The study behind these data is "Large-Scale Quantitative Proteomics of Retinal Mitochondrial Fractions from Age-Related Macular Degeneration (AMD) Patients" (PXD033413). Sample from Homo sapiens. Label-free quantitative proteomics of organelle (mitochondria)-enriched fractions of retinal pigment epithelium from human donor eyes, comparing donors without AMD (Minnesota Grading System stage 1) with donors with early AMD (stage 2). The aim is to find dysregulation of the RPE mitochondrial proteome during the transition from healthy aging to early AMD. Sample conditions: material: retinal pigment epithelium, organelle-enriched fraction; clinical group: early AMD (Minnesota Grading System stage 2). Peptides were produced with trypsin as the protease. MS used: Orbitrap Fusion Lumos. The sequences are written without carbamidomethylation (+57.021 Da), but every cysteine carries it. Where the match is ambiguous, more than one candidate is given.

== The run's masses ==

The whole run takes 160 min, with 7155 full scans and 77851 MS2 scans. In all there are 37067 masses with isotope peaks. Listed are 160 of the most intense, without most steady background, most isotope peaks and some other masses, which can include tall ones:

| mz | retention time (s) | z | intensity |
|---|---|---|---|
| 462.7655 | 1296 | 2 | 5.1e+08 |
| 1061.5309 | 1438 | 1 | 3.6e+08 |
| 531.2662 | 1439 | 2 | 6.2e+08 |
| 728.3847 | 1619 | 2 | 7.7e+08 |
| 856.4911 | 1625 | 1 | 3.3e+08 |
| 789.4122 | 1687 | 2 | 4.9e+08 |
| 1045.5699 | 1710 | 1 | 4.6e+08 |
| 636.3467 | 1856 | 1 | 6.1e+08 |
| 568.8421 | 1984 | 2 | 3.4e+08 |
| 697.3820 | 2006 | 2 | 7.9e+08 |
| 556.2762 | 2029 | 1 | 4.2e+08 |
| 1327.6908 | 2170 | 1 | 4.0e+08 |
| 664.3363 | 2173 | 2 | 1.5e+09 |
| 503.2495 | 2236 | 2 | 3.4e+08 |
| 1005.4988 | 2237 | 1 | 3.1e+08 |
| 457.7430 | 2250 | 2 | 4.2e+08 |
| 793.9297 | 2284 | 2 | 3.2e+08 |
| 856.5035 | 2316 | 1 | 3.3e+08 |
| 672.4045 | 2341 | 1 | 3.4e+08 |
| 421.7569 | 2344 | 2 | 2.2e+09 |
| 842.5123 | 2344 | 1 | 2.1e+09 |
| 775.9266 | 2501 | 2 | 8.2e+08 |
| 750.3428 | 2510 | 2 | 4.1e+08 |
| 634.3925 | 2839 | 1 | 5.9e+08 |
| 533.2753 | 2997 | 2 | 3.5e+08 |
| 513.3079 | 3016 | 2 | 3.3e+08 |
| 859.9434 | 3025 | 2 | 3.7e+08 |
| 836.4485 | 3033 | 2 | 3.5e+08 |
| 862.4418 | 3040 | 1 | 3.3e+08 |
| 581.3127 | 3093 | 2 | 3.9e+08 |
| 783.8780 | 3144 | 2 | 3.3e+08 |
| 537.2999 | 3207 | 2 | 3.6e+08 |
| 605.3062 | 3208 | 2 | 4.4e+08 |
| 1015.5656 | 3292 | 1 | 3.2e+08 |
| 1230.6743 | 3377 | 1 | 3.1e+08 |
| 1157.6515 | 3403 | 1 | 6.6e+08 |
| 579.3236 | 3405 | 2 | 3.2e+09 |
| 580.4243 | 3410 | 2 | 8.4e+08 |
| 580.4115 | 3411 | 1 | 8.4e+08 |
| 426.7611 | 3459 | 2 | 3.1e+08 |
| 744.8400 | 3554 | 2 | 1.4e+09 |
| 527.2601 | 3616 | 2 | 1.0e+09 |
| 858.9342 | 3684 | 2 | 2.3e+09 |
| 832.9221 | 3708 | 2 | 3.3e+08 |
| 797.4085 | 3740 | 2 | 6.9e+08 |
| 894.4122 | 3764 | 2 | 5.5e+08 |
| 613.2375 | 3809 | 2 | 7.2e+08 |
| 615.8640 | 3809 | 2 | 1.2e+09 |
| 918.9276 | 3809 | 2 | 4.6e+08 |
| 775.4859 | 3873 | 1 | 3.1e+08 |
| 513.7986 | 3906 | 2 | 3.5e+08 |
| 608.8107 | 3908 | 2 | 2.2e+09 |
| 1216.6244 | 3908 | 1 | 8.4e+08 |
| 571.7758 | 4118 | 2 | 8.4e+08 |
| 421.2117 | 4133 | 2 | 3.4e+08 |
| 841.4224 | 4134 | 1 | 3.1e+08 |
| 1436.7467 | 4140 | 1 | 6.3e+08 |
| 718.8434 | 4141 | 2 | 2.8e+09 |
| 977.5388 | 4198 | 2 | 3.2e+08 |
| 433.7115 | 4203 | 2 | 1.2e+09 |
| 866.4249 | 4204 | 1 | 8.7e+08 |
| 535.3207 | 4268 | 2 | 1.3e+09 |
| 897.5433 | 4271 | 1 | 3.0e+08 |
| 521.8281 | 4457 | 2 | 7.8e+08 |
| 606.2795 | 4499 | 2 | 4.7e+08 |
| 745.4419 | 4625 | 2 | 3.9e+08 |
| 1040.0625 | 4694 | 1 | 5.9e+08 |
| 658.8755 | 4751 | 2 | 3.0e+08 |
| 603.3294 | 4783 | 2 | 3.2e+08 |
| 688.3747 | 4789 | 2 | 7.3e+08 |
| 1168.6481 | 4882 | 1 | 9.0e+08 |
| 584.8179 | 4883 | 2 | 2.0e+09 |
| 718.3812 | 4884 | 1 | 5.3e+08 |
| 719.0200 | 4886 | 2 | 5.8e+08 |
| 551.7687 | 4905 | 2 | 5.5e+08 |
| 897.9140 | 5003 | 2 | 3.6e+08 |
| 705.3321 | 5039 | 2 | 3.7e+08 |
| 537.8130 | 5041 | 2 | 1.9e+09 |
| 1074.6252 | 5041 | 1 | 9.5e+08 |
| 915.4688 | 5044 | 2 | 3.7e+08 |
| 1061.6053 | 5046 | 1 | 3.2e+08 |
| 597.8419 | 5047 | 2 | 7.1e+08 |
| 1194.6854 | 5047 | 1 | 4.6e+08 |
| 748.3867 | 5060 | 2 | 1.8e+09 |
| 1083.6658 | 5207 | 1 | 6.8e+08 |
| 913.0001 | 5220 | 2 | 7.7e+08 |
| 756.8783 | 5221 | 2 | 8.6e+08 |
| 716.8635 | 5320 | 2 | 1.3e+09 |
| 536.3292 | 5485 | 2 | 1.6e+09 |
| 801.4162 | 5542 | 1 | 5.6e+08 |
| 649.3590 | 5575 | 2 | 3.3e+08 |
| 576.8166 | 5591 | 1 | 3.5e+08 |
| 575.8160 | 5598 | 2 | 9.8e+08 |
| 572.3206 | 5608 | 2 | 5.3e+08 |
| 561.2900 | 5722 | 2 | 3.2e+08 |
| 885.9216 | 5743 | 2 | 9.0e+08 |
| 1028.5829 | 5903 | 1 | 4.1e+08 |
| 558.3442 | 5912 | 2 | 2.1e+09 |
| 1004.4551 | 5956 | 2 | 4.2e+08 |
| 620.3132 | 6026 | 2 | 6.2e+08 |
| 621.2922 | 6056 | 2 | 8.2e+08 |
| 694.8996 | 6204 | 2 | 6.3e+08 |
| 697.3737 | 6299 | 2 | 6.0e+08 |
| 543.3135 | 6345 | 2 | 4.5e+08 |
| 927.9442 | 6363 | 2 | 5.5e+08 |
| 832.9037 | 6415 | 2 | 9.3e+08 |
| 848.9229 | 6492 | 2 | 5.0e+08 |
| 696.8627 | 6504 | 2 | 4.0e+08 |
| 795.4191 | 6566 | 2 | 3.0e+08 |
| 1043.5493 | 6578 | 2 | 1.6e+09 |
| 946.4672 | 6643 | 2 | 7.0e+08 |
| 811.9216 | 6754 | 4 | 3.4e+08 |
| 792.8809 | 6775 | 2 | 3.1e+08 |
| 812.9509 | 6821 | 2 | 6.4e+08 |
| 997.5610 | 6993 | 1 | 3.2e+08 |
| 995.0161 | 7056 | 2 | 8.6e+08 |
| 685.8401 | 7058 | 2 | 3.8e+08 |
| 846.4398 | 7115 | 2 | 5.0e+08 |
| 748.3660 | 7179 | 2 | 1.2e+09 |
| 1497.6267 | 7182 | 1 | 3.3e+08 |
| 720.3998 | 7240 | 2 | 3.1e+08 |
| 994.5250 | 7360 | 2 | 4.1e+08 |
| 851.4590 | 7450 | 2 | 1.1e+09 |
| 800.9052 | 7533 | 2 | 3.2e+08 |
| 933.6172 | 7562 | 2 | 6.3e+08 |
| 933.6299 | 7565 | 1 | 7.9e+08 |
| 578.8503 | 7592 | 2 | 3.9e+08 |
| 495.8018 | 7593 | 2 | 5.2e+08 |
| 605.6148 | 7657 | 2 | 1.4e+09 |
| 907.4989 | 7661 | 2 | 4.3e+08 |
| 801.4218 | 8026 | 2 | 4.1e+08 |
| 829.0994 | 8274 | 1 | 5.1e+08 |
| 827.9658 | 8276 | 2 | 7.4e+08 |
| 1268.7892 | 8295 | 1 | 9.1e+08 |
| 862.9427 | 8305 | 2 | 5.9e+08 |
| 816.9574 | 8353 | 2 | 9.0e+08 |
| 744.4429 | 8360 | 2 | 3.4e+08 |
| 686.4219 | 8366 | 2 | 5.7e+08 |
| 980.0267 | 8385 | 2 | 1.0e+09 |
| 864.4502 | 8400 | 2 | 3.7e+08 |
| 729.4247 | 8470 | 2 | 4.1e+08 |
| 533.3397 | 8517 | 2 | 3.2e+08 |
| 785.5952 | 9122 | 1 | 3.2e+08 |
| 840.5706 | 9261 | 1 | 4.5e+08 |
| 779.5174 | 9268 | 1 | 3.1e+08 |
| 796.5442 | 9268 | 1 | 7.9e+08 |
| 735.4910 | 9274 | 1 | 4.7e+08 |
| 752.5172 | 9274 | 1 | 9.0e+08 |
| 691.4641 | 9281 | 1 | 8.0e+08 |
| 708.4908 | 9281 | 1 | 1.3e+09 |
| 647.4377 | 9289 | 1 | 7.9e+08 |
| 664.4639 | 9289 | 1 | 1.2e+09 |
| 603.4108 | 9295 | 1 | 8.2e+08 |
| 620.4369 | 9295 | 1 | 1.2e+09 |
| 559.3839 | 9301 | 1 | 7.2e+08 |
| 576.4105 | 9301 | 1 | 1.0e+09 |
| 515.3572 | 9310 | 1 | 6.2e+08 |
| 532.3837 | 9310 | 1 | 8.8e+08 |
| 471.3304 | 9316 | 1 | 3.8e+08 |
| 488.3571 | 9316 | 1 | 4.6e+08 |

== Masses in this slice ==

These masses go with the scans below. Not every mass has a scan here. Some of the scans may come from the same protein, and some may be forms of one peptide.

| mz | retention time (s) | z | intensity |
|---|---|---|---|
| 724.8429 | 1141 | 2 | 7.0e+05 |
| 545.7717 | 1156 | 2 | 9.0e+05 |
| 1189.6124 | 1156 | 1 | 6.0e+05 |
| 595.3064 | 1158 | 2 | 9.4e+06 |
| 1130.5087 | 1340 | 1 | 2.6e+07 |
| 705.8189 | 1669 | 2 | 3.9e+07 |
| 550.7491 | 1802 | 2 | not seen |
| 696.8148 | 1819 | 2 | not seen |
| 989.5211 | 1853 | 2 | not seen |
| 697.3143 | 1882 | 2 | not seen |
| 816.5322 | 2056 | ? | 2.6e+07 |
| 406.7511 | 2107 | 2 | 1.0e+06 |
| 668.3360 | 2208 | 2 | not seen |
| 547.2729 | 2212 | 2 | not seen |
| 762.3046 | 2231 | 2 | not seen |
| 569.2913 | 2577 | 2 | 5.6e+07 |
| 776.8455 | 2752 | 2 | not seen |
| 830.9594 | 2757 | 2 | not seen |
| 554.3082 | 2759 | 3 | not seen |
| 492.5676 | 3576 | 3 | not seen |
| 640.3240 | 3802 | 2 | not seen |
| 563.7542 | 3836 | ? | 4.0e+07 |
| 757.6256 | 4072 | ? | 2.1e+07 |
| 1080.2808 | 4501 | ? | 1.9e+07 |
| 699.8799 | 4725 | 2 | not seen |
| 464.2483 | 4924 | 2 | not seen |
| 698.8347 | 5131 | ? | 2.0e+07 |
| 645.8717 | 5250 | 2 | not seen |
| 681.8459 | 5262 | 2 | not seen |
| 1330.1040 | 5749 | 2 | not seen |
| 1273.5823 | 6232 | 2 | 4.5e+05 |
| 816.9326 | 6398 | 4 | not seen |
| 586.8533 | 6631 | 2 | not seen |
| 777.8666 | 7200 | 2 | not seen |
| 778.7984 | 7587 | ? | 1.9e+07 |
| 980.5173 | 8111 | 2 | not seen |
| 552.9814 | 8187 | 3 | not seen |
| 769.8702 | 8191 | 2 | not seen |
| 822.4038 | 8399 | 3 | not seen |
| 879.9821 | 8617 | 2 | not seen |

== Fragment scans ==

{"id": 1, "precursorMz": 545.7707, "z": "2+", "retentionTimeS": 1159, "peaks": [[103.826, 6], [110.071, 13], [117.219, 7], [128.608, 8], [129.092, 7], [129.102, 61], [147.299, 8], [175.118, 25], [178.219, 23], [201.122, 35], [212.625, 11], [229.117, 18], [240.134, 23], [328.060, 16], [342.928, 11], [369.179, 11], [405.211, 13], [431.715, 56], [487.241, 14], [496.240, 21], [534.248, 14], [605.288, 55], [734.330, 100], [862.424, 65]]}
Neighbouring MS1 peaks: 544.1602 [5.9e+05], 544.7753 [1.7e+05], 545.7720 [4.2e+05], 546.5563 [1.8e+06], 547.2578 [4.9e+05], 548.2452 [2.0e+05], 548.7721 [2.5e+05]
ID: VEKEAETER
Estimated confidence: 0.99
Next best: -
From: Erlin-2 (ERLIN2, O94905) (or a close relative)
Ions assigned:
175.118 → y1
201.122 → a2
229.117 → b2
405.211 → y3
431.715 → y7++
496.240 → y8++
534.248 → y4
605.288 → y5
734.330 → y6
862.424 → y7

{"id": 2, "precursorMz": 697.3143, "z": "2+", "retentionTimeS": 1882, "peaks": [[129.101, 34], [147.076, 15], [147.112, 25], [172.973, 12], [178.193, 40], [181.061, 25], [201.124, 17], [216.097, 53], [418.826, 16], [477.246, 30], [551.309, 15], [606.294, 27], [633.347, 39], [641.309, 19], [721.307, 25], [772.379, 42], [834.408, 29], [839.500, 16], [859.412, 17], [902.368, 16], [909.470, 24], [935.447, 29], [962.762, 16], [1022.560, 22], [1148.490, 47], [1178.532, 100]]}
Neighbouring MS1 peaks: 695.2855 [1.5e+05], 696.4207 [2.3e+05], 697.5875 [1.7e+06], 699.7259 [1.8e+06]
ID: SQGGETLDECGLK
Estimated confidence: 0.99
Next best: -
From: DmX-like protein 1 (DMXL1, Q9Y485)
Ions assigned:
129.101 → y1-H2O
147.112 → y1
216.097 → b2
477.246 → y4
606.294 → y5
721.307 → y6
834.408 → y7
935.447 → y8
1178.532 → y11

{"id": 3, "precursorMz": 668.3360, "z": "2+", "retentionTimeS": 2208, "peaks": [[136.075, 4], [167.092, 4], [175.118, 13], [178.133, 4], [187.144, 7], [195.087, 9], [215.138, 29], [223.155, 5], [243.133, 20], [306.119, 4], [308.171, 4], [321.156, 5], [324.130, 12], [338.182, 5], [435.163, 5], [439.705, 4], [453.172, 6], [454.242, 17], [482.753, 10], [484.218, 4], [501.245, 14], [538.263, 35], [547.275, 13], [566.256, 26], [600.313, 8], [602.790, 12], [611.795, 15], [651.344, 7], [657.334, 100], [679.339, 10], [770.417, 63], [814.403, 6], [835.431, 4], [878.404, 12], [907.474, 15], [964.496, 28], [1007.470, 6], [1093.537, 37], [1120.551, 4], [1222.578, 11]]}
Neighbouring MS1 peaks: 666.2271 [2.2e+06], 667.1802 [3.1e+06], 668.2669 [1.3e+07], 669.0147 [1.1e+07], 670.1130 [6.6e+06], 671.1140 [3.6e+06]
ID: IEEGHIGVYYR
Estimated confidence: 0.99
Next best: -
From: Erlin-2 (ERLIN2, O94905)
Ions assigned:
136.075 → immonium Y
167.092 → internal GH-CO
175.118 → y1
195.087 → internal GH
215.138 → a2
243.133 → b2
306.119 → internal EGH-H2O
308.171 → internal GHI
321.156 → y2-NH3
324.130 → internal EGH
338.182 → y2
453.172 → internal EEGH
454.242 → y7++
482.753 → y8++
484.218 → y3-NH3
501.245 → y3
538.263 → y9-H2O++
547.275 → y9++
566.256 → b5
600.313 → y4
602.790 → y10-H2O++
611.795 → y10++
651.344 → a6
657.334 → y5
679.339 → b6
770.417 → y6
835.431 → b8
907.474 → y7
964.496 → y8
1093.537 → y9
1222.578 → y10

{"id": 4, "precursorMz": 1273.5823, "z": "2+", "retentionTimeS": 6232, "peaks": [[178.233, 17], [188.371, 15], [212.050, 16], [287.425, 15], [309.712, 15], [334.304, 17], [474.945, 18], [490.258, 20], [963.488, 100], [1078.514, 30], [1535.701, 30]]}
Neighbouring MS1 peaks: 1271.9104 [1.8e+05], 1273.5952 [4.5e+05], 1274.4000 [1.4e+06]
ID: TDLNPDNLQGGDDLDPNYVLS(+27.99)SR
Estimated confidence: 0.20
Next best: TDLNPDNLQGGDDLDPNYVLSS(+27.99)R (0.20)
From: Creatine kinase B-type (CKB, P12277), if the peptide is right
Ions assigned, assuming the first:
490.258 → y4
963.488 → y8
1078.514 → y9
1535.701 → y14

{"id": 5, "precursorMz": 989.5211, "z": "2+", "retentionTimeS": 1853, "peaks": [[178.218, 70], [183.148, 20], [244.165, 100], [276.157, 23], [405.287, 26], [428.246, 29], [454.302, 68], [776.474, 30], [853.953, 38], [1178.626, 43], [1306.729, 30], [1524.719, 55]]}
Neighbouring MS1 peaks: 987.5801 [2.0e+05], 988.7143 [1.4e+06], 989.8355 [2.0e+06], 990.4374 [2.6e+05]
ID: GITGVEDKESWHGKPLPK
Estimated confidence: 0.90
Next best: -
From: Transketolase (TKT, P29401)
Ions assigned:
244.165 → y2
428.246 → b5
454.302 → y4
776.474 → y7
853.953 → y15++
1178.626 → y10
1306.729 → y11
1524.719 → b14

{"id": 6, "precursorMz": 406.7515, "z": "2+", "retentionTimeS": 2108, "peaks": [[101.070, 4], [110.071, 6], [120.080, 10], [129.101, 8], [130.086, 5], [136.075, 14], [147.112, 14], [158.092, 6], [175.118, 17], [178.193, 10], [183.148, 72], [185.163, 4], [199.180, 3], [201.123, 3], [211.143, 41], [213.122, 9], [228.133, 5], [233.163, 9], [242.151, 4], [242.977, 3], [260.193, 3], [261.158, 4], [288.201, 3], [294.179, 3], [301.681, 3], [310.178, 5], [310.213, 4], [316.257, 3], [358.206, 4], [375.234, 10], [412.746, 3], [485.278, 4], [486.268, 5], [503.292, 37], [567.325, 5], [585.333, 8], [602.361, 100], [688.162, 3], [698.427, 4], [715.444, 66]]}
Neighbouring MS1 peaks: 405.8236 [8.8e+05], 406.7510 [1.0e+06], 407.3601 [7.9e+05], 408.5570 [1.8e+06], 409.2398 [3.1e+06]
ID: PLVQSLR
Estimated confidence: 0.99
Next best: -
From: Lanosterol synthase (LSS, P48449)
Ions assigned:
101.070 → immonium Q
158.092 → y1-NH3
175.118 → y1
183.148 → a2
201.123 → internal SL
211.143 → b2
228.133 → internal VQ
288.201 → y2
301.681 → y5++
310.213 → b3
358.206 → y3-NH3
375.234 → y3
485.278 → y4-H2O
486.268 → y4-NH3
503.292 → y4
585.333 → y5-NH3
602.361 → y5
715.444 → y6

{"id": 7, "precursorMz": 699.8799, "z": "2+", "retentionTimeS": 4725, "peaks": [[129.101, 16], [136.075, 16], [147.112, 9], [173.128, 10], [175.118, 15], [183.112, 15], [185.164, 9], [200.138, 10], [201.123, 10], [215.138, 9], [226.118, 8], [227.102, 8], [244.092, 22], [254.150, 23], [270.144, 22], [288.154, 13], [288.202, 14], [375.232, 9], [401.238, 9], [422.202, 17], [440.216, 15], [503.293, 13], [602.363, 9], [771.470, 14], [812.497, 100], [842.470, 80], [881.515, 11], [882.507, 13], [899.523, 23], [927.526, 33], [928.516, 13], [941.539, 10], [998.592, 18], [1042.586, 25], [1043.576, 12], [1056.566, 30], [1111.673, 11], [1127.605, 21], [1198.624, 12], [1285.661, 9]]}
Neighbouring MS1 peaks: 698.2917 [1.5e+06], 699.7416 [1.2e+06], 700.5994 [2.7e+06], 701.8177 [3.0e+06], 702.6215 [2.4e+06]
Compared with scan 6, the neutral mass is about 586.26 Da heavier. The peaks in common include scan 6's y1, y2, y3, y4 and y5.
ID: LSAAEDPLVQSLR
Estimated confidence: 0.99
Next best: -
From: Lanosterol synthase (LSS, P48449)
Ions assigned:
173.128 → a2
175.118 → y1
183.112 → b2-H2O
201.123 → b2
254.150 → b3-H2O
288.202 → y2
375.232 → y3
503.293 → y4
602.363 → y5
812.497 → y7
927.526 → y8
1056.566 → y9
1127.605 → y10
1198.624 → y11
1285.661 → y12

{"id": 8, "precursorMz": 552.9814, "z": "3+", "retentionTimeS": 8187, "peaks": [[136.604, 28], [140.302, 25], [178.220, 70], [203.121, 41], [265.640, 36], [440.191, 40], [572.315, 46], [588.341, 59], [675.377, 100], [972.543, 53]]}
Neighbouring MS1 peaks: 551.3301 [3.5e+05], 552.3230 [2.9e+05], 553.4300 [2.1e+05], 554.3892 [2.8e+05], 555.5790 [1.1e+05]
ID: MVLLDLPSISSQVVR
Estimated confidence: 0.90
Next best: -
From: Vacuolar protein sorting-associated protein 53 homolog (VPS53, Q5VIR6)
Ions assigned:
203.121 → a2
572.315 → b5
588.341 → y5
675.377 → y6
972.543 → y9

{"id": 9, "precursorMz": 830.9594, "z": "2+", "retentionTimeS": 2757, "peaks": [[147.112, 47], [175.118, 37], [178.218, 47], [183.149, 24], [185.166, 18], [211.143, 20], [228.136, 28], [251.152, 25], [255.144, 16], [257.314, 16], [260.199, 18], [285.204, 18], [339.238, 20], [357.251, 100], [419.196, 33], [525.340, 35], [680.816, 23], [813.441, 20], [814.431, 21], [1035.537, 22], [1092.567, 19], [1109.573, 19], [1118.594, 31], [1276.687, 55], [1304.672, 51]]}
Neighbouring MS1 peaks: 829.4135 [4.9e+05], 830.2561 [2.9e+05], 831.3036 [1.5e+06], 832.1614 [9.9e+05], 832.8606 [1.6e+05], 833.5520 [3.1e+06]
ID: KRPTGSFNFTPAPLK
Estimated confidence: 0.90
Next best: -
From: Connector enhancer of kinase suppressor of ras 3 (CNKSR3, Q6P9H4) (or a close relative)
Ions assigned:
147.112 → y1
183.149 → internal PL-CO
211.143 → internal PL
260.199 → y2
285.204 → b2
339.238 → y3-H2O
357.251 → y3
525.340 → y5
1035.537 → b9
1276.687 → a12
1304.672 → b12

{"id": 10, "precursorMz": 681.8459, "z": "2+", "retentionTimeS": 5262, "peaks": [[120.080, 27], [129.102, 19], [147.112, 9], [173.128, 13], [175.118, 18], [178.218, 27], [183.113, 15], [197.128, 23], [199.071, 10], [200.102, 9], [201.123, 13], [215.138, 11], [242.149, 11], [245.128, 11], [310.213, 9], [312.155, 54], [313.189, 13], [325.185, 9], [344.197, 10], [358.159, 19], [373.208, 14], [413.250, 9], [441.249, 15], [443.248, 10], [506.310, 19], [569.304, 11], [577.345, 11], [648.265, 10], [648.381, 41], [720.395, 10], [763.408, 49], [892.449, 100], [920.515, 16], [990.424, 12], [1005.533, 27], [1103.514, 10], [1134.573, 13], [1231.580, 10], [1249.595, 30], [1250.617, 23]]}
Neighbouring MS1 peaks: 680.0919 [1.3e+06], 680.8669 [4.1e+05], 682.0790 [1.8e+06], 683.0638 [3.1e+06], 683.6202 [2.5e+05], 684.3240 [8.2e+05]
ID: IS(+27.99)EIEDAAFLAR
Estimated confidence: 0.60
Next best: (+27.99)-ISEIEDAAFLAR (0.15)
From: Erlin-2 (ERLIN2, O94905) (or a close relative), if the peptide is right
Ions assigned, assuming the first:
120.080 → immonium F
175.118 → y1
201.123 → a2
358.159 → b3
506.310 → y4
577.345 → y5
648.381 → y6
763.408 → y7
892.449 → y8
1005.533 → y9
1134.573 → y10
1231.580 → y11-H2O
1249.595 → y11

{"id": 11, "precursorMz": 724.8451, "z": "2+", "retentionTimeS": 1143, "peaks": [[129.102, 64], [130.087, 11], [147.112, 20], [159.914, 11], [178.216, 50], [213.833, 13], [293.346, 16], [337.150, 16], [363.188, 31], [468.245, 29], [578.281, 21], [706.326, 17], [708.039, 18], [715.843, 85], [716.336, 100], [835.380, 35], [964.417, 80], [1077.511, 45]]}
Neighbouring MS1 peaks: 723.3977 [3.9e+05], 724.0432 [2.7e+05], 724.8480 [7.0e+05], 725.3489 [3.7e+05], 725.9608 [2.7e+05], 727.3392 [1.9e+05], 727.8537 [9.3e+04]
ID: QDKIEEQSQSEK
Estimated confidence: 0.99
Next best: -
From: Ceramide transfer protein (CERT1, Q9Y5P4)
Ions assigned:
129.102 → y1-H2O
130.087 → y1-NH3
147.112 → y1
363.188 → y3
468.245 → b4-NH3
578.281 → y5
706.326 → y6
715.843 → prec-H2O++
716.336 → prec-NH3++
835.380 → y7
964.417 → y8
1077.511 → y9

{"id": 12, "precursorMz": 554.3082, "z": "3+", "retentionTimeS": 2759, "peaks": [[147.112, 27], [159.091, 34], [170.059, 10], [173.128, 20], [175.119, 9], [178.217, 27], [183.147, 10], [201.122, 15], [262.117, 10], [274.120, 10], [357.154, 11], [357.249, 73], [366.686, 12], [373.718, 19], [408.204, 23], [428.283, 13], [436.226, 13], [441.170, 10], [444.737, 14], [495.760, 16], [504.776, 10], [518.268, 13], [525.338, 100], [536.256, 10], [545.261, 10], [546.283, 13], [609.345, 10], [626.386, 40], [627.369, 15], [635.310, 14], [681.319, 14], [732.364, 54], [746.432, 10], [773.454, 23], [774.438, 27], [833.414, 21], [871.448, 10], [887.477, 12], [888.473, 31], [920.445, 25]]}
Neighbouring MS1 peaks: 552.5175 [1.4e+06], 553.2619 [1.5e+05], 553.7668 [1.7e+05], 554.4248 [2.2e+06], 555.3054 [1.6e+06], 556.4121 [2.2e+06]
The same neutral mass as scan 9, in a different charge state and at about the same time. The peaks in common include that scan's y1, y3 and y5.
ID: KRPTGSFNFTPAPLK
Estimated confidence: 0.99
Next best: -
From: Connector enhancer of kinase suppressor of ras 3 (CNKSR3, Q6P9H4) (or a close relative)
Ions assigned:
147.112 → y1
262.117 → internal FN
357.249 → y3
428.283 → y4
436.226 → b8-NH3++
444.737 → b8++
518.268 → b9++
525.338 → y5
609.345 → b6-H2O
626.386 → y6
627.369 → b6
746.432 → a7
773.454 → y7
774.438 → b7
871.448 → b8-NH3
888.473 → b8
Probable co-eluting peptide: WSTPSGASWK (2+), giving b2 274.120, y6 635.310, y7 732.364, y8 833.414, y9 920.445

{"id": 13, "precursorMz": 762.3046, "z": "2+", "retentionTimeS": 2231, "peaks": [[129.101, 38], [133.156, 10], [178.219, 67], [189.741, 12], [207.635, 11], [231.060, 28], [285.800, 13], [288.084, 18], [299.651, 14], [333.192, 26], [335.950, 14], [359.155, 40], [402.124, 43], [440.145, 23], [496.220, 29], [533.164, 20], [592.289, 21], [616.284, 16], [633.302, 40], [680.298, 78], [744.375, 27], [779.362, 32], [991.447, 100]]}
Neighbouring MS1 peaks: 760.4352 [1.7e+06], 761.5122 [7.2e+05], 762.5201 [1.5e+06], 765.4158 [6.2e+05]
ID: DDGNMPDVPSHPQD
Estimated confidence: 0.99
Next best: -
From: NADH dehydrogenase [ubiquinone] 1 alpha subcomplex subunit 3 (NDUFA3, O95167)
Ions assigned:
231.060 → b2
288.084 → b3
359.155 → y3
402.124 → b4
533.164 → b5
680.298 → y6
779.362 → y7
991.447 → y9

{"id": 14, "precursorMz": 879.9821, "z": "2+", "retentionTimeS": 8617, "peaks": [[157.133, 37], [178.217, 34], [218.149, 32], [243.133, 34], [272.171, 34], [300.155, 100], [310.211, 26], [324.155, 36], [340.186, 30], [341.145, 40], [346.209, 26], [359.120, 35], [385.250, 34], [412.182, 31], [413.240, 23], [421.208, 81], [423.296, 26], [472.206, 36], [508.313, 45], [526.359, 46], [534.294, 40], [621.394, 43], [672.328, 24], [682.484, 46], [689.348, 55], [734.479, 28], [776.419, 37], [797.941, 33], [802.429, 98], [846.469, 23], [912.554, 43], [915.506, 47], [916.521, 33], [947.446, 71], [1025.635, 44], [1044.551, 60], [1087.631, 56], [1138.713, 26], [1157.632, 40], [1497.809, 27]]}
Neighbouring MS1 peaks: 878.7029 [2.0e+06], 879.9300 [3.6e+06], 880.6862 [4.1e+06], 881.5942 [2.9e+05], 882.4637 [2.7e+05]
ID: APNEFLTSVVELIGAAK
Estimated confidence: 0.90
Next best: -
From: Connector enhancer of kinase suppressor of ras 3 (CNKSR3, Q6P9H4) (or a close relative)
Ions assigned:
218.149 → y2
346.209 → y4
412.182 → b4
672.328 → b6
1087.631 → y11

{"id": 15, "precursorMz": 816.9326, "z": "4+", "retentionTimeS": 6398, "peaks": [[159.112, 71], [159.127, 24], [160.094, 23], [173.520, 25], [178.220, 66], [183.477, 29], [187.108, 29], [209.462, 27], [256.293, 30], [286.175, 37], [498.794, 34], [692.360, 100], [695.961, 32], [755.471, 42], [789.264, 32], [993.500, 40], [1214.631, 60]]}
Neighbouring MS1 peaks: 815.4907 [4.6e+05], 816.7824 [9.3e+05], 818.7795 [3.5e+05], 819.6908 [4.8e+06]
ID: no reliable match

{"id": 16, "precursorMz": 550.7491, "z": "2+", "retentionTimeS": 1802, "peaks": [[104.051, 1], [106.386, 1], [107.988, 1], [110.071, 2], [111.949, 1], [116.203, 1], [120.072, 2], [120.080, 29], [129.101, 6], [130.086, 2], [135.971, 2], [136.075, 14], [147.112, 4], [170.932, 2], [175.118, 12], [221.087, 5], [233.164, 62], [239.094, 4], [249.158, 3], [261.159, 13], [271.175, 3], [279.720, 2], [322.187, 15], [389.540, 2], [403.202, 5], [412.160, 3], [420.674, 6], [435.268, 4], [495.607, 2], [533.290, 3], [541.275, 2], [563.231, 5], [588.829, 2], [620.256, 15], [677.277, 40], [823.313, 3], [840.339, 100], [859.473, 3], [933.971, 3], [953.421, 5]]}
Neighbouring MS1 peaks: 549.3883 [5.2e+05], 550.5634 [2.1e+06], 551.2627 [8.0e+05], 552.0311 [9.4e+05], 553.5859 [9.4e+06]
ID: FIYGGCGGNR
Estimated confidence: 0.99
Next best: -
From: Amyloid beta precursor like protein 2 (APLP2, Q06481)
Ions assigned:
120.080 → immonium F
136.075 → immonium Y
175.118 → y1
233.164 → a2
261.159 → b2
403.202 → y4
412.160 → y8-NH3++
420.674 → y8++
563.231 → y5
620.256 → y6
677.277 → y7
823.313 → y8-NH3
840.339 → y8
953.421 → y9

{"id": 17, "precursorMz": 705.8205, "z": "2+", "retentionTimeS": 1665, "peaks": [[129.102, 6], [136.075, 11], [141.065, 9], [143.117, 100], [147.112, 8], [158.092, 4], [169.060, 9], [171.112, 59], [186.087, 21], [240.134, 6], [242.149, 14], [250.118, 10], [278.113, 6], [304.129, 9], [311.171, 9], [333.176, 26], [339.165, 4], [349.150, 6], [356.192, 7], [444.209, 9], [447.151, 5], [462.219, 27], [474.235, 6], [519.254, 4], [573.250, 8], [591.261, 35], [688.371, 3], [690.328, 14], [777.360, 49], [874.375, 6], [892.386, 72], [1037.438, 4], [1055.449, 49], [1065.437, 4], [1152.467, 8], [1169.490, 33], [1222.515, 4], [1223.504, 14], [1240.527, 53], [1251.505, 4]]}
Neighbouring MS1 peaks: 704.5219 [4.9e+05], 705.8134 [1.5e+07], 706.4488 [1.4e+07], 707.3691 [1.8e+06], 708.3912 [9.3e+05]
ID: AVANYDSVEEGEK
Estimated confidence: 0.99
Next best: -
From: Peroxisomal multifunctional enzyme type 2 (HSD17B4, P51659)
Ions assigned:
129.102 → y1-H2O
136.075 → immonium Y
143.117 → a2
147.112 → y1
158.092 → internal AN-CO
171.112 → b2
186.087 → internal AN
242.149 → b3
250.118 → internal NY-CO
278.113 → internal NY
333.176 → y3
339.165 → b4-NH3
349.150 → internal ANY
356.192 → b4
444.209 → y4-H2O
462.219 → y4
519.254 → b5
573.250 → y5-H2O
591.261 → y5
690.328 → y6
777.360 → y7
874.375 → y8-H2O
892.386 → y8
1037.438 → y9-H2O
1055.449 → y9
1152.467 → y10-NH3
1169.490 → y10
1222.515 → y11-H2O
1223.504 → y11-NH3
1240.527 → y11

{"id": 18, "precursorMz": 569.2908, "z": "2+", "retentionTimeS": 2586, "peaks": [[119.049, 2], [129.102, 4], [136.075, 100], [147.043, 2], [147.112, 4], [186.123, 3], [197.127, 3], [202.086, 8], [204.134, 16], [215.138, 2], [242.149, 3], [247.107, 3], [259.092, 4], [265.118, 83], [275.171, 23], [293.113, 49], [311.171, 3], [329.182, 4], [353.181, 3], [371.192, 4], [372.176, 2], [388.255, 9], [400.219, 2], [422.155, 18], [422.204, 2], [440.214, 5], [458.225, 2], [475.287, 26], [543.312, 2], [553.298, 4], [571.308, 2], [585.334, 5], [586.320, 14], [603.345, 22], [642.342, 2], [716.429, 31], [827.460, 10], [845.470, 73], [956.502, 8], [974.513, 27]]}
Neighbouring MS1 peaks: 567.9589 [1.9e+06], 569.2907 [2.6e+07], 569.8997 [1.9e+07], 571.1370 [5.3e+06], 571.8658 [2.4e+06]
ID: YEELQSLAGK
Estimated confidence: 0.99
Next best: -
From: Keratin, type II cytoskeletal 8 (KRT8, P05787) (or a close relative)
Ions assigned:
129.102 → y1-H2O
136.075 → immonium Y
147.112 → y1
186.123 → y2-H2O
204.134 → y2
242.149 → internal LQ
259.092 → internal EE
265.118 → a2
275.171 → y3
293.113 → b2
311.171 → internal LQS-H2O
329.182 → internal LQS
353.181 → internal ELQ-H2O
371.192 → internal ELQ
372.176 → internal EEL
388.255 → y4
400.219 → internal QSLA
422.155 → b3
458.225 → internal ELQS
475.287 → y5
585.334 → y6-H2O
586.320 → y6-NH3
603.345 → y6
716.429 → y7
827.460 → y8-H2O
845.470 → y8
956.502 → y9-H2O
974.513 → y9

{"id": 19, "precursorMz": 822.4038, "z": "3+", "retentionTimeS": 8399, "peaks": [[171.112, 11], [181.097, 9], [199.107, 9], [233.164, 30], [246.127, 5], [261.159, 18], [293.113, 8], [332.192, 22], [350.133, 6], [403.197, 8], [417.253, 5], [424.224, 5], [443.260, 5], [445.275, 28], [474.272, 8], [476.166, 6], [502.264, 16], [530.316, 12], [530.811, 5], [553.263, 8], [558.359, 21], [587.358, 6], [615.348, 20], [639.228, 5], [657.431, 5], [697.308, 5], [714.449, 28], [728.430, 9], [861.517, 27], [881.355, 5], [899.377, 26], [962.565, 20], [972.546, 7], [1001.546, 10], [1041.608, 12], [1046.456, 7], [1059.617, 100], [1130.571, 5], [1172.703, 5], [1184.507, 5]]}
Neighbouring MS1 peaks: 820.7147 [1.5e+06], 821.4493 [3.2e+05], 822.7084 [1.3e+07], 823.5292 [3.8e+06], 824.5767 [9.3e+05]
ID: FIYEGSSDFSCLPTFGVIIGQK
Estimated confidence: 0.99
Next best: -
From: Peroxisomal multifunctional enzyme type 2 (HSD17B4, P51659)
Ions assigned:
171.112 → internal IG
181.097 → internal PT-H2O
199.107 → internal PT
233.164 → a2
261.159 → b2
293.113 → internal YE
332.192 → y3
350.133 → internal YEG
403.197 → internal PTFG
424.224 → b3
445.275 → y4
502.264 → internal PTFGV
530.316 → y10++
553.263 → b4
558.359 → y5
615.348 → internal PTFGVI
657.431 → y6
714.449 → y7
861.517 → y8
899.377 → b8
962.565 → y9
1041.608 → y10-H2O
1059.617 → y10
1172.703 → y11

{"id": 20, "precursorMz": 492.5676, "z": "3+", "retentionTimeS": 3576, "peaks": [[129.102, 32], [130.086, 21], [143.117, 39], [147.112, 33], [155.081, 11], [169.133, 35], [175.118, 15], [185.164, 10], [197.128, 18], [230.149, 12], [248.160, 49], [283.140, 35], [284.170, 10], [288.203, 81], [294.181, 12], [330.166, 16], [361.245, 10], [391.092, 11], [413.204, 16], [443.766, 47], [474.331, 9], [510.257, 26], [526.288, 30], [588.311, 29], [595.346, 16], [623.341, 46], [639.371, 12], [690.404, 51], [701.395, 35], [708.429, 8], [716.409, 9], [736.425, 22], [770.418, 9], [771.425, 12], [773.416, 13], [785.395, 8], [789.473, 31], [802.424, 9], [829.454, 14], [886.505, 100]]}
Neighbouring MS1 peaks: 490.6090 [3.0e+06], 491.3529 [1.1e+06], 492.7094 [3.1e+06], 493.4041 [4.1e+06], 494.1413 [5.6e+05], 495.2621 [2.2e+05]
ID: GLDDCLQQYVHK
Estimated confidence: 0.90
Next best: -
From: Connector enhancer of kinase suppressor of ras 3 (CNKSR3, Q6P9H4) (or a close relative)
Ions assigned:
129.102 → y1-H2O
130.086 → y1-NH3
143.117 → a2
147.112 → y1
284.170 → y2
785.395 → y6-NH3
802.424 → y6

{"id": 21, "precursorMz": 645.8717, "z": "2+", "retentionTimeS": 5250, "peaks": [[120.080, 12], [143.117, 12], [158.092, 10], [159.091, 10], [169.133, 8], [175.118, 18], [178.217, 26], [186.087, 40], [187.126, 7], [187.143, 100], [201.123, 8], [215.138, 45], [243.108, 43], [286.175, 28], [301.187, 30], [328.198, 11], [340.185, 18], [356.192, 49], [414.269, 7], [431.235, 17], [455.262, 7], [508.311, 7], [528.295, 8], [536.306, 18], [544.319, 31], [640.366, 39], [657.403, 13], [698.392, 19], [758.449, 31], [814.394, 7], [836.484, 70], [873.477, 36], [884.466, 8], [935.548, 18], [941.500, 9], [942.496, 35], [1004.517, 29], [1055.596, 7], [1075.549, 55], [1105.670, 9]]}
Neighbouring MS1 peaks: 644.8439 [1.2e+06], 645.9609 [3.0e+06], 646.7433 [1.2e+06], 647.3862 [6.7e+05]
ID: NAGLVPVPELPGK
Estimated confidence: 0.99
Next best: -
From: Sorting nexin-11 (SNX11, Q9Y5W9)
Ions assigned:
158.092 → a2
186.087 → b2
243.108 → b3
301.187 → y3
328.198 → a4
340.185 → internal PEL
356.192 → b4
414.269 → y4
455.262 → b5
536.306 → internal PVPEL
640.366 → y6
836.484 → y8
935.548 → y9
1105.670 → y11

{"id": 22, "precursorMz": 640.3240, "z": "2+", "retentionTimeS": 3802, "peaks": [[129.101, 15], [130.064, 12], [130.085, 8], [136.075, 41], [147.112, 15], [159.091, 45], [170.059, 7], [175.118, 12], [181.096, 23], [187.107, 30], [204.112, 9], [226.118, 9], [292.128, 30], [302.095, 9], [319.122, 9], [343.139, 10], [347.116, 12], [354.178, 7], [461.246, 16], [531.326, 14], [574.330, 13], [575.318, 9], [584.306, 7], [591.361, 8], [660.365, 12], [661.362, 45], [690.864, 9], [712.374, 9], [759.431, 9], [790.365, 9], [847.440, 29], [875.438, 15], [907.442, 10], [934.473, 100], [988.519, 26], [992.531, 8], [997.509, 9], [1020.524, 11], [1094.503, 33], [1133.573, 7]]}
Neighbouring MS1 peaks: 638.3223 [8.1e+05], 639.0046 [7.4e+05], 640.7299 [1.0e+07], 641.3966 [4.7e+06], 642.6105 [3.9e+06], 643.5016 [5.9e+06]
ID: YQLYHWLEK
Estimated confidence: 0.99
Next best: -
From: DmX-like protein 1 (DMXL1, Q9Y485)
Ions assigned:
129.101 → y1-H2O
130.085 → y1-NH3
136.075 → immonium Y
147.112 → y1
159.091 → immonium W
292.128 → b2
575.318 → y4
712.374 → y5
875.438 → y6
988.519 → y7

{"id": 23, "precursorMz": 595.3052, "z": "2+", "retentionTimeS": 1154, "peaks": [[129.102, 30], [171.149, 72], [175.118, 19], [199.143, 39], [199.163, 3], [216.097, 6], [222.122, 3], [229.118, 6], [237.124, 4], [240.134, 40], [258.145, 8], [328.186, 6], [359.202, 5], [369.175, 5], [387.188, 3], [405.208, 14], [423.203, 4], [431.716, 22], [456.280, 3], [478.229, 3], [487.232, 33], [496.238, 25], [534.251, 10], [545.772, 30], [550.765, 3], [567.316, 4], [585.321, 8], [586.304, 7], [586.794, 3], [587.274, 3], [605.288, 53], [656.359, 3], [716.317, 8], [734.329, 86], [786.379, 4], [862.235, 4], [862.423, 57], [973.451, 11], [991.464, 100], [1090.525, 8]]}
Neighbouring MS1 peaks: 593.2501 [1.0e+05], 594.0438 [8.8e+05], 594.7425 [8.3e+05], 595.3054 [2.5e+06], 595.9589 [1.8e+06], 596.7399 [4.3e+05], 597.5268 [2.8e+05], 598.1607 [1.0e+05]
Relative to scan 1, the neutral mass is about 99.07 Da heavier. The two peak together, so the shorter may have broken off the longer in the ion source. Recurring here: scan 1's y1, y3, y4, y5, y6, y7, y7++ and y8++. Shifted by that mass: scan 1's b2 to 328.186 (b3 here).
ID: VVEKEAETER
Estimated confidence: 0.99
Next best: -
From: Erlin-2 (ERLIN2, O94905) (or a close relative)
Ions assigned:
171.149 → a2
175.118 → y1
199.143 → b2
229.118 → internal VE
240.134 → internal EK-H2O
258.145 → internal EK
328.186 → b3
369.175 → internal EKE-H2O
387.188 → internal EKE
405.208 → y3
423.203 → y7-NH3++
431.716 → y7++
456.280 → b4
487.232 → y8-H2O++
496.238 → y8++
534.251 → y4
545.772 → y9++
567.316 → b5-H2O
585.321 → b5
586.304 → prec-H2O++
586.794 → prec-NH3++
587.274 → y5-H2O
605.288 → y5
656.359 → b6
716.317 → y6-H2O
734.329 → y6
862.423 → y7
973.451 → y8-H2O
991.464 → y8
1090.525 → y9

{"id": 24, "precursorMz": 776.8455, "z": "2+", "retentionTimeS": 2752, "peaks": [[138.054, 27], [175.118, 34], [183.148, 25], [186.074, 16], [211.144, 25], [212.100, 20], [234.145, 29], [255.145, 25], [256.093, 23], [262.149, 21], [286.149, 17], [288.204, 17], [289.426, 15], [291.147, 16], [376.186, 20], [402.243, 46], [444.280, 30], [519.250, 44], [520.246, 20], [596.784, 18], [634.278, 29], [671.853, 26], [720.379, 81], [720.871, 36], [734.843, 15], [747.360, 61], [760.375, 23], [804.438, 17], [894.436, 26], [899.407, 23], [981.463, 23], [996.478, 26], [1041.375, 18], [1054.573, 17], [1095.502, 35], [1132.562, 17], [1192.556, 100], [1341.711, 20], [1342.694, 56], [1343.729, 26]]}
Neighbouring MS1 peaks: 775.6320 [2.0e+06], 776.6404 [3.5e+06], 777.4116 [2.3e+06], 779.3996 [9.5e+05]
ID: GSESPNSFLDQESR
Estimated confidence: 0.99
Next best: -
From: Connector enhancer of kinase suppressor of ras 3 (CNKSR3, Q6P9H4) (or a close relative)
Ions assigned:
175.118 → y1
256.093 → b3-H2O
262.149 → y2
376.186 → internal FLD
519.250 → y4
596.784 → y10++
634.278 → y5
747.360 → y6
894.436 → y7
981.463 → y8
1095.502 → y9
1192.556 → y10

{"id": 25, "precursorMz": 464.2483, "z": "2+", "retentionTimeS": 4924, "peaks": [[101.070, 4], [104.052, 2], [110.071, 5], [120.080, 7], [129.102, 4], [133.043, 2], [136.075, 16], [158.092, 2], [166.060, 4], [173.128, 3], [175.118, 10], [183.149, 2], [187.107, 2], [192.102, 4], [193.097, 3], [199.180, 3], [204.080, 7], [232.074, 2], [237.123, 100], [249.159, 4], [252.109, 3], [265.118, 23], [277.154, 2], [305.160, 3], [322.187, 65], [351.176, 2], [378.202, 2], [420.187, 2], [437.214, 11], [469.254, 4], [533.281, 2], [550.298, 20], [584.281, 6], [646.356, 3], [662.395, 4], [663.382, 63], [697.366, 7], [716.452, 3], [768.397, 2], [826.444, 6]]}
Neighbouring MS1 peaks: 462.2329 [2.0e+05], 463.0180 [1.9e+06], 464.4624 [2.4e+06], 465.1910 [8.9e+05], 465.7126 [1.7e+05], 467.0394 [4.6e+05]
ID: TYLLDFR
Estimated confidence: 0.99
Next best: -
From: 5'-AMP-activated protein kinase catalytic subunit alpha-1 (PRKAA1, Q13131)
Ions assigned:
120.080 → immonium F
136.075 → immonium Y
158.092 → y1-NH3
175.118 → y1
237.123 → a2
249.159 → internal YL-CO
265.118 → b2
277.154 → internal YL
305.160 → y2-NH3
322.187 → y2
378.202 → b3
420.187 → y3-NH3
437.214 → y3
550.298 → y4
646.356 → y5-NH3
663.382 → y5
826.444 → y6

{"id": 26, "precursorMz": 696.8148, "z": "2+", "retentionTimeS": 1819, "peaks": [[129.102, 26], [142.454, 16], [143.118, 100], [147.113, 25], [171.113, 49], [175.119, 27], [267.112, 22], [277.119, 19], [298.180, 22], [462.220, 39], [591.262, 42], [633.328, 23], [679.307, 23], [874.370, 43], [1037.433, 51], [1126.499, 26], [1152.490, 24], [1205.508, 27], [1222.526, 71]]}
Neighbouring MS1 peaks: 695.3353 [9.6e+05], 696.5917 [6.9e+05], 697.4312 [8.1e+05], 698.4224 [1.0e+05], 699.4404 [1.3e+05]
Relative to scan 17, this peptide measures about 18.01 Da lighter. Shared peaks include that scan's b2, y1, y4 and y5. Moved by the same mass: scan 17's y8 to 874.370, y9 to 1037.433, y11 to 1222.526.
ID: AVANYD(-18.01)SVEEGEK
Estimated confidence: 0.60
Next best: AVANYDS(-18.01)VEEGEK (0.25)
From: Peroxisomal multifunctional enzyme type 2 (HSD17B4, P51659)
Ions assigned, assuming the first:
129.102 → y1-H2O
143.118 → a2
147.113 → y1
171.113 → b2
462.220 → y4
591.262 → y5
874.370 → y8
1037.433 → y9
1205.508 → y11-NH3
1222.526 → y11

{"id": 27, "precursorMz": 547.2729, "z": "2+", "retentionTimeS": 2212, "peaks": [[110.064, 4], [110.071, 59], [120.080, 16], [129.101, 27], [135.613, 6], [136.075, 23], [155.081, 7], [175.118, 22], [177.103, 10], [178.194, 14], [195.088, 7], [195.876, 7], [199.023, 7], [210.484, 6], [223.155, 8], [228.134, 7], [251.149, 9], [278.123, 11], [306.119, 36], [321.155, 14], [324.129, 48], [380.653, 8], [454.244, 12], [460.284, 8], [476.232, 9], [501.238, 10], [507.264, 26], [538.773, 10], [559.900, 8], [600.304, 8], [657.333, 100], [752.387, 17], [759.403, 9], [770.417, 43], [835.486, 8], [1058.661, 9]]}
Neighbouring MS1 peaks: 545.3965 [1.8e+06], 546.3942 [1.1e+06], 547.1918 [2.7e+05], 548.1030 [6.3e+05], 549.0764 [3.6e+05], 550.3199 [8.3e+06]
Compared with scan 3, the neutral mass is about 242.13 Da lighter. Recurring here: that scan's y1, y5, y6 and y7++. Shifted by that mass: that scan's b5 to 324.129 (b3 here).
ID: EGHIGVYYR
Estimated confidence: 0.99
Next best: -
From: Erlin-2 (ERLIN2, O94905)
Ions assigned:
110.071 → immonium H
136.075 → immonium Y
175.118 → y1
195.088 → internal GH
223.155 → internal HI-CO
251.149 → internal HI
306.119 → b3-H2O
321.155 → y2-NH3
324.129 → b3
454.244 → y7++
657.333 → y5
770.417 → y6

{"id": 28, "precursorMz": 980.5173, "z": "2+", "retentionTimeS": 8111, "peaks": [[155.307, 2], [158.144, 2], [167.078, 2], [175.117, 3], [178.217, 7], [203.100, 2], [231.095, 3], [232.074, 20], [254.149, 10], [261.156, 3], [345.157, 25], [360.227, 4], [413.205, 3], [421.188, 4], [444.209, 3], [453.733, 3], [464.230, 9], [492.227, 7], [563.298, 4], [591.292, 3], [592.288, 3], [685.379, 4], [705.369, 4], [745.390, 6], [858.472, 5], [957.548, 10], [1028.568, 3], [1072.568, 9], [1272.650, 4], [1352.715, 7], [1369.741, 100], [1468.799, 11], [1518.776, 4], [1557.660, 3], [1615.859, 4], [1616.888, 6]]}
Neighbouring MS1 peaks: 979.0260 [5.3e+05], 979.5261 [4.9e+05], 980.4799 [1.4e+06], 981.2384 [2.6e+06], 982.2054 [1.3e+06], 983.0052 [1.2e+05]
ID: ACLFVPSIDVLNQNTLR
Estimated confidence: 0.99
Next best: -
From: Exostosin-2 (EXT2, Q93063)
Ions assigned:
175.117 → y1
232.074 → b2
261.156 → internal LF
345.157 → b3
360.227 → internal LFV
421.188 → internal CLF
464.230 → a4
492.227 → b4
563.298 → a5
591.292 → b5
685.379 → y12++
745.390 → y6
858.472 → y7
957.548 → y8
1072.568 → y9
1352.715 → y12-NH3
1369.741 → y12
1468.799 → y13
1615.859 → y14

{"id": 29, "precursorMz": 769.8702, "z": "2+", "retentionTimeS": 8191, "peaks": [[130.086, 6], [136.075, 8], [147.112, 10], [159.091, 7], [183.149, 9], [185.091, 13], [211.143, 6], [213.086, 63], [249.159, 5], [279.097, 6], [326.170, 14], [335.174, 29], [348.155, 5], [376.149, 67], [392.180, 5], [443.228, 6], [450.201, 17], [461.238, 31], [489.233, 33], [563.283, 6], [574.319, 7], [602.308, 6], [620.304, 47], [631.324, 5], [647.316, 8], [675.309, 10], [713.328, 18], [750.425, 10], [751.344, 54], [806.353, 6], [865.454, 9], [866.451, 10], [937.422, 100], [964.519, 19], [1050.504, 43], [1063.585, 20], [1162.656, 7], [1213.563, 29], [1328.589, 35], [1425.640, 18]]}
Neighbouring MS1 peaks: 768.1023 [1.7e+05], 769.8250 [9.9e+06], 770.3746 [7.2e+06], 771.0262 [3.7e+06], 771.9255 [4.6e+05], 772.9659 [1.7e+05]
ID: IPDYLWMGLDGMK
Estimated confidence: 0.99
Next best: -
From: Lanosterol synthase (LSS, P48449)
Ions assigned:
130.086 → y1-NH3
136.075 → immonium Y
147.112 → y1
159.091 → immonium W
183.149 → a2
185.091 → internal PD-CO
211.143 → b2
213.086 → internal PD
279.097 → internal DY
326.170 → b3
335.174 → y3
376.149 → internal PDY
392.180 → internal DYL
450.201 → y4
461.238 → a4
489.233 → b4
563.283 → y5
574.319 → a5
602.308 → b5
620.304 → y6
675.309 → internal PDYLW
713.328 → y12++
751.344 → y7
806.353 → internal PDYLWM
937.422 → y8
1050.504 → y9
1213.563 → y10
1328.589 → y11
1425.640 → y12
Probable co-eluting peptide: GSSGSVVVDLLYWR (2+), giving y5 750.425, y6 865.454, y7 964.519, y8 1063.585, y9 1162.656

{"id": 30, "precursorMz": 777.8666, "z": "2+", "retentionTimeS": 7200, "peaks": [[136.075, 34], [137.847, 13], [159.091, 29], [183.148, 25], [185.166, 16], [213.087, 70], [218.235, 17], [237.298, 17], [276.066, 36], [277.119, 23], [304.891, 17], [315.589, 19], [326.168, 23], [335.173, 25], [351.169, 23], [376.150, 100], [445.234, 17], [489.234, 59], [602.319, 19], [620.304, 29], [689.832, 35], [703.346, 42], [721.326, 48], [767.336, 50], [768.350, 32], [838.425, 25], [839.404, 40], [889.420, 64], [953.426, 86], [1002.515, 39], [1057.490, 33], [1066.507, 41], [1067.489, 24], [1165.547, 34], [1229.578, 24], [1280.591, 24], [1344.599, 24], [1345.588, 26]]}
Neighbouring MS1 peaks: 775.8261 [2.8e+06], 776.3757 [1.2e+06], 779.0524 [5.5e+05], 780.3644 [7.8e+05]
Relative to scan 29, this peptide measures about 15.99 Da heavier. Recurring here: scan 29's b3, b4, b5, y3 and y6. Shifted by that mass: that scan's y7 to 767.336, y8 to 953.426, y9 to 1066.507, y10 to 1229.578, y11 to 1344.599.
ID: IPDYLWM(+15.99)GLDGMK
Estimated confidence: 0.95
Next best: -
From: Lanosterol synthase (LSS, P48449)
Ions assigned:
136.075 → immonium Y
159.091 → immonium W
183.148 → a2
326.168 → b3
335.173 → y3
376.150 → internal PDY
489.234 → b4
602.319 → b5
620.304 → y6
703.346 → y7-CH4SO
721.326 → y12++
767.336 → y7
889.420 → y8-CH4SO
953.426 → y8
1066.507 → y9
1229.578 → y10
1280.591 → y11-CH4SO
1344.599 → y11

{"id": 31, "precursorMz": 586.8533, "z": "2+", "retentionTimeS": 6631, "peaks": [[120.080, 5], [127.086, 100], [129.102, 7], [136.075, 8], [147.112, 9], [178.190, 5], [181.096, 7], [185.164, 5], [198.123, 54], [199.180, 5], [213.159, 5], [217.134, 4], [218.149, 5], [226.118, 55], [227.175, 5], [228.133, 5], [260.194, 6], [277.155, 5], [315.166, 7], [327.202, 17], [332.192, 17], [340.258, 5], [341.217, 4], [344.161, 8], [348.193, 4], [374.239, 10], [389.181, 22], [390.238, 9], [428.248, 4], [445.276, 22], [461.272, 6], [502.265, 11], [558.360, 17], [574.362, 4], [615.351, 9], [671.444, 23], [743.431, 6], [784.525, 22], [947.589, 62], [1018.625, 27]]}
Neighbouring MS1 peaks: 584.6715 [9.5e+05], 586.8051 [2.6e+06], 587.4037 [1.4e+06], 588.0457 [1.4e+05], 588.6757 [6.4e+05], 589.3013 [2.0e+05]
ID: no confident match

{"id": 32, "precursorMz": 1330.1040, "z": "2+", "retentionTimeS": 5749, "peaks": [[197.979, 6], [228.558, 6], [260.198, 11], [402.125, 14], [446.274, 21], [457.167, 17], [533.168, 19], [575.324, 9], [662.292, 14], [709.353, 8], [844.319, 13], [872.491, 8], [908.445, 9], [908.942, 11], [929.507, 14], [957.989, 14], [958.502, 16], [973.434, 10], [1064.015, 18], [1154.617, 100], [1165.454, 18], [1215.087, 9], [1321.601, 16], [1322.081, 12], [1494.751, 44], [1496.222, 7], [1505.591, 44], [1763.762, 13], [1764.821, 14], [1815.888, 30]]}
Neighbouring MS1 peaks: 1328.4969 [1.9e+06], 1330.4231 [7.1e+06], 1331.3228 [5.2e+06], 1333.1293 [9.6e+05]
Compared with scan 13, this peptide measures about 1135.60 Da heavier. Recurring here: that scan's b4 and b5. Shifted by that mass: that scan's y3 to 1494.751 (y13 here), y6 to 1815.888 (y16 here).
ID: DDGNMPDVPSHPQDPQGPSLEWLK
Estimated confidence: 0.99
Next best: -
From: NADH dehydrogenase [ubiquinone] 1 alpha subcomplex subunit 3 (NDUFA3, O95167)
Ions assigned:
260.198 → y2
402.125 → b4
446.274 → y3
533.168 → b5
575.324 → y4
662.292 → internal PSHPQD
844.319 → b8
872.491 → y7
908.445 → y16++
908.942 → y16++ M+1
929.507 → y8
957.989 → y17++
1064.015 → y19++
1154.617 → y10
1165.454 → b11
1215.087 → y22++
1321.601 → prec-NH3++
1494.751 → y13
1505.591 → b14
1815.888 → y16

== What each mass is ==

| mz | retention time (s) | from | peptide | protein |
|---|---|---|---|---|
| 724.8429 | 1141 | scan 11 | QDKIEEQSQSEK | CERT1 |
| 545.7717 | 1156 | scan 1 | VEKEAETER | ERLIN2 (or a close relative) |
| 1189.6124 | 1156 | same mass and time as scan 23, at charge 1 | VVEKEAETER | ERLIN2 (or a close relative) |
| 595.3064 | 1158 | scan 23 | VVEKEAETER | ERLIN2 (or a close relative) |
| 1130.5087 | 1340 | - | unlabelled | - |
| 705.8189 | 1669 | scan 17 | AVANYDSVEEGEK | HSD17B4 |
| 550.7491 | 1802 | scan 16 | FIYGGCGGNR | APLP2 |
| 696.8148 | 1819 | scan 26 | AVANYD(-18.01)SVEEGEK (site uncertain) | HSD17B4 |
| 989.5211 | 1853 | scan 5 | GITGVEDKESWHGKPLPK | TKT |
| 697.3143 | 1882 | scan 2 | SQGGETLDECGLK | DMXL1 |
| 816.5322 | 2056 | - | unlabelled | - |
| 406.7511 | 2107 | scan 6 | PLVQSLR | LSS |
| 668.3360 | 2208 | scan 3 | IEEGHIGVYYR | ERLIN2 |
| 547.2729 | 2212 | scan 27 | EGHIGVYYR | ERLIN2 |
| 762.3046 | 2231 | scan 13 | DDGNMPDVPSHPQD | NDUFA3 |
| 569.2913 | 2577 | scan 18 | YEELQSLAGK | KRT8 (or a close relative) |
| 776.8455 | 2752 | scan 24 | GSESPNSFLDQESR | CNKSR3 (or a close relative) |
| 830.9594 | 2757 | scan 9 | KRPTGSFNFTPAPLK | CNKSR3 (or a close relative) |
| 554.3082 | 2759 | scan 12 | KRPTGSFNFTPAPLK | CNKSR3 (or a close relative) |
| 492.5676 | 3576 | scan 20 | GLDDCLQQYVHK | CNKSR3 (or a close relative) |
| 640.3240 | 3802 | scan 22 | YQLYHWLEK | DMXL1 |
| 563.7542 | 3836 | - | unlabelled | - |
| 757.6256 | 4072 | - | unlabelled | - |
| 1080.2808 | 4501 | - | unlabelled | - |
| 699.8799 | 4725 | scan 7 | LSAAEDPLVQSLR | LSS |
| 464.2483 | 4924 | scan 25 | TYLLDFR | PRKAA1 |
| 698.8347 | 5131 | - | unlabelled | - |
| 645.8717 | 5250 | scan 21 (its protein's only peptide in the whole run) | NAGLVPVPELPGK | SNX11 (rests on one peptide) |
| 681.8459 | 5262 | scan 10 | IS(+27.99)EIEDAAFLAR (uncertain) | ERLIN2 (or a close relative), if the peptide is right |
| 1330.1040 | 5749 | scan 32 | DDGNMPDVPSHPQDPQGPSLEWLK | NDUFA3 |
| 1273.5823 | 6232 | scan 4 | TDLNPDNLQGGDDLDPNYVLS(+27.99)SR (only a guess) | CKB, if the peptide is right |
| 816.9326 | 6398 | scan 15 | unlabelled | - |
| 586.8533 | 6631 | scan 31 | unlabelled | - |
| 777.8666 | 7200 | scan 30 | IPDYLWM(+15.99)GLDGMK | LSS |
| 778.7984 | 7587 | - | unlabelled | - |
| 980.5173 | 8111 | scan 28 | ACLFVPSIDVLNQNTLR | EXT2 |
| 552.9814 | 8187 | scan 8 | MVLLDLPSISSQVVR | VPS53 |
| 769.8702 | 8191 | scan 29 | IPDYLWMGLDGMK | LSS |
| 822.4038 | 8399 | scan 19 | FIYEGSSDFSCLPTFGVIIGQK | HSD17B4 |
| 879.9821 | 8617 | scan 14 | APNEFLTSVVELIGAAK | CNKSR3 (or a close relative) |

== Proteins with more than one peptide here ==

- Scans 1, 3, 23 and 27: 4 peptides of Erlin-2 (ERLIN2, O94905). These scans cover residues 26-36 and 202-211 of its 339 residues. 2 of the peptides could also come from a close relative. Scan 10 may belong here too.
- Scans 2 and 22: 2 peptides of DmX-like protein 1 (DMXL1, Q9Y485). These scans cover residues 1530-1542 and 2057-2065 of its 3027 residues.
- Scans 6, 7, 29 and 30: 3 peptides of Lanosterol synthase (LSS, P48449). These scans cover residues 248-260 and 365-377 of its 732 residues.
- Scans 9, 12, 14, 20 and 24: 4 peptides of Connector enhancer of kinase suppressor of ras 3 (CNKSR3, Q6P9H4). These scans cover residues 18-29, 116-132, 291-305 and 380-393 of its 555 residues. Each could also come from a close relative.
- Scans 13 and 32: 2 peptides of NADH dehydrogenase [ubiquinone] 1 alpha subcomplex subunit 3 (NDUFA3, O95167). These scans cover residues 59-82 of its 84 residues.
- Scans 17, 19 and 26: 2 peptides of Peroxisomal multifunctional enzyme type 2 (HSD17B4, P51659). These scans cover residues 69-81 and 363-384 of its 736 residues.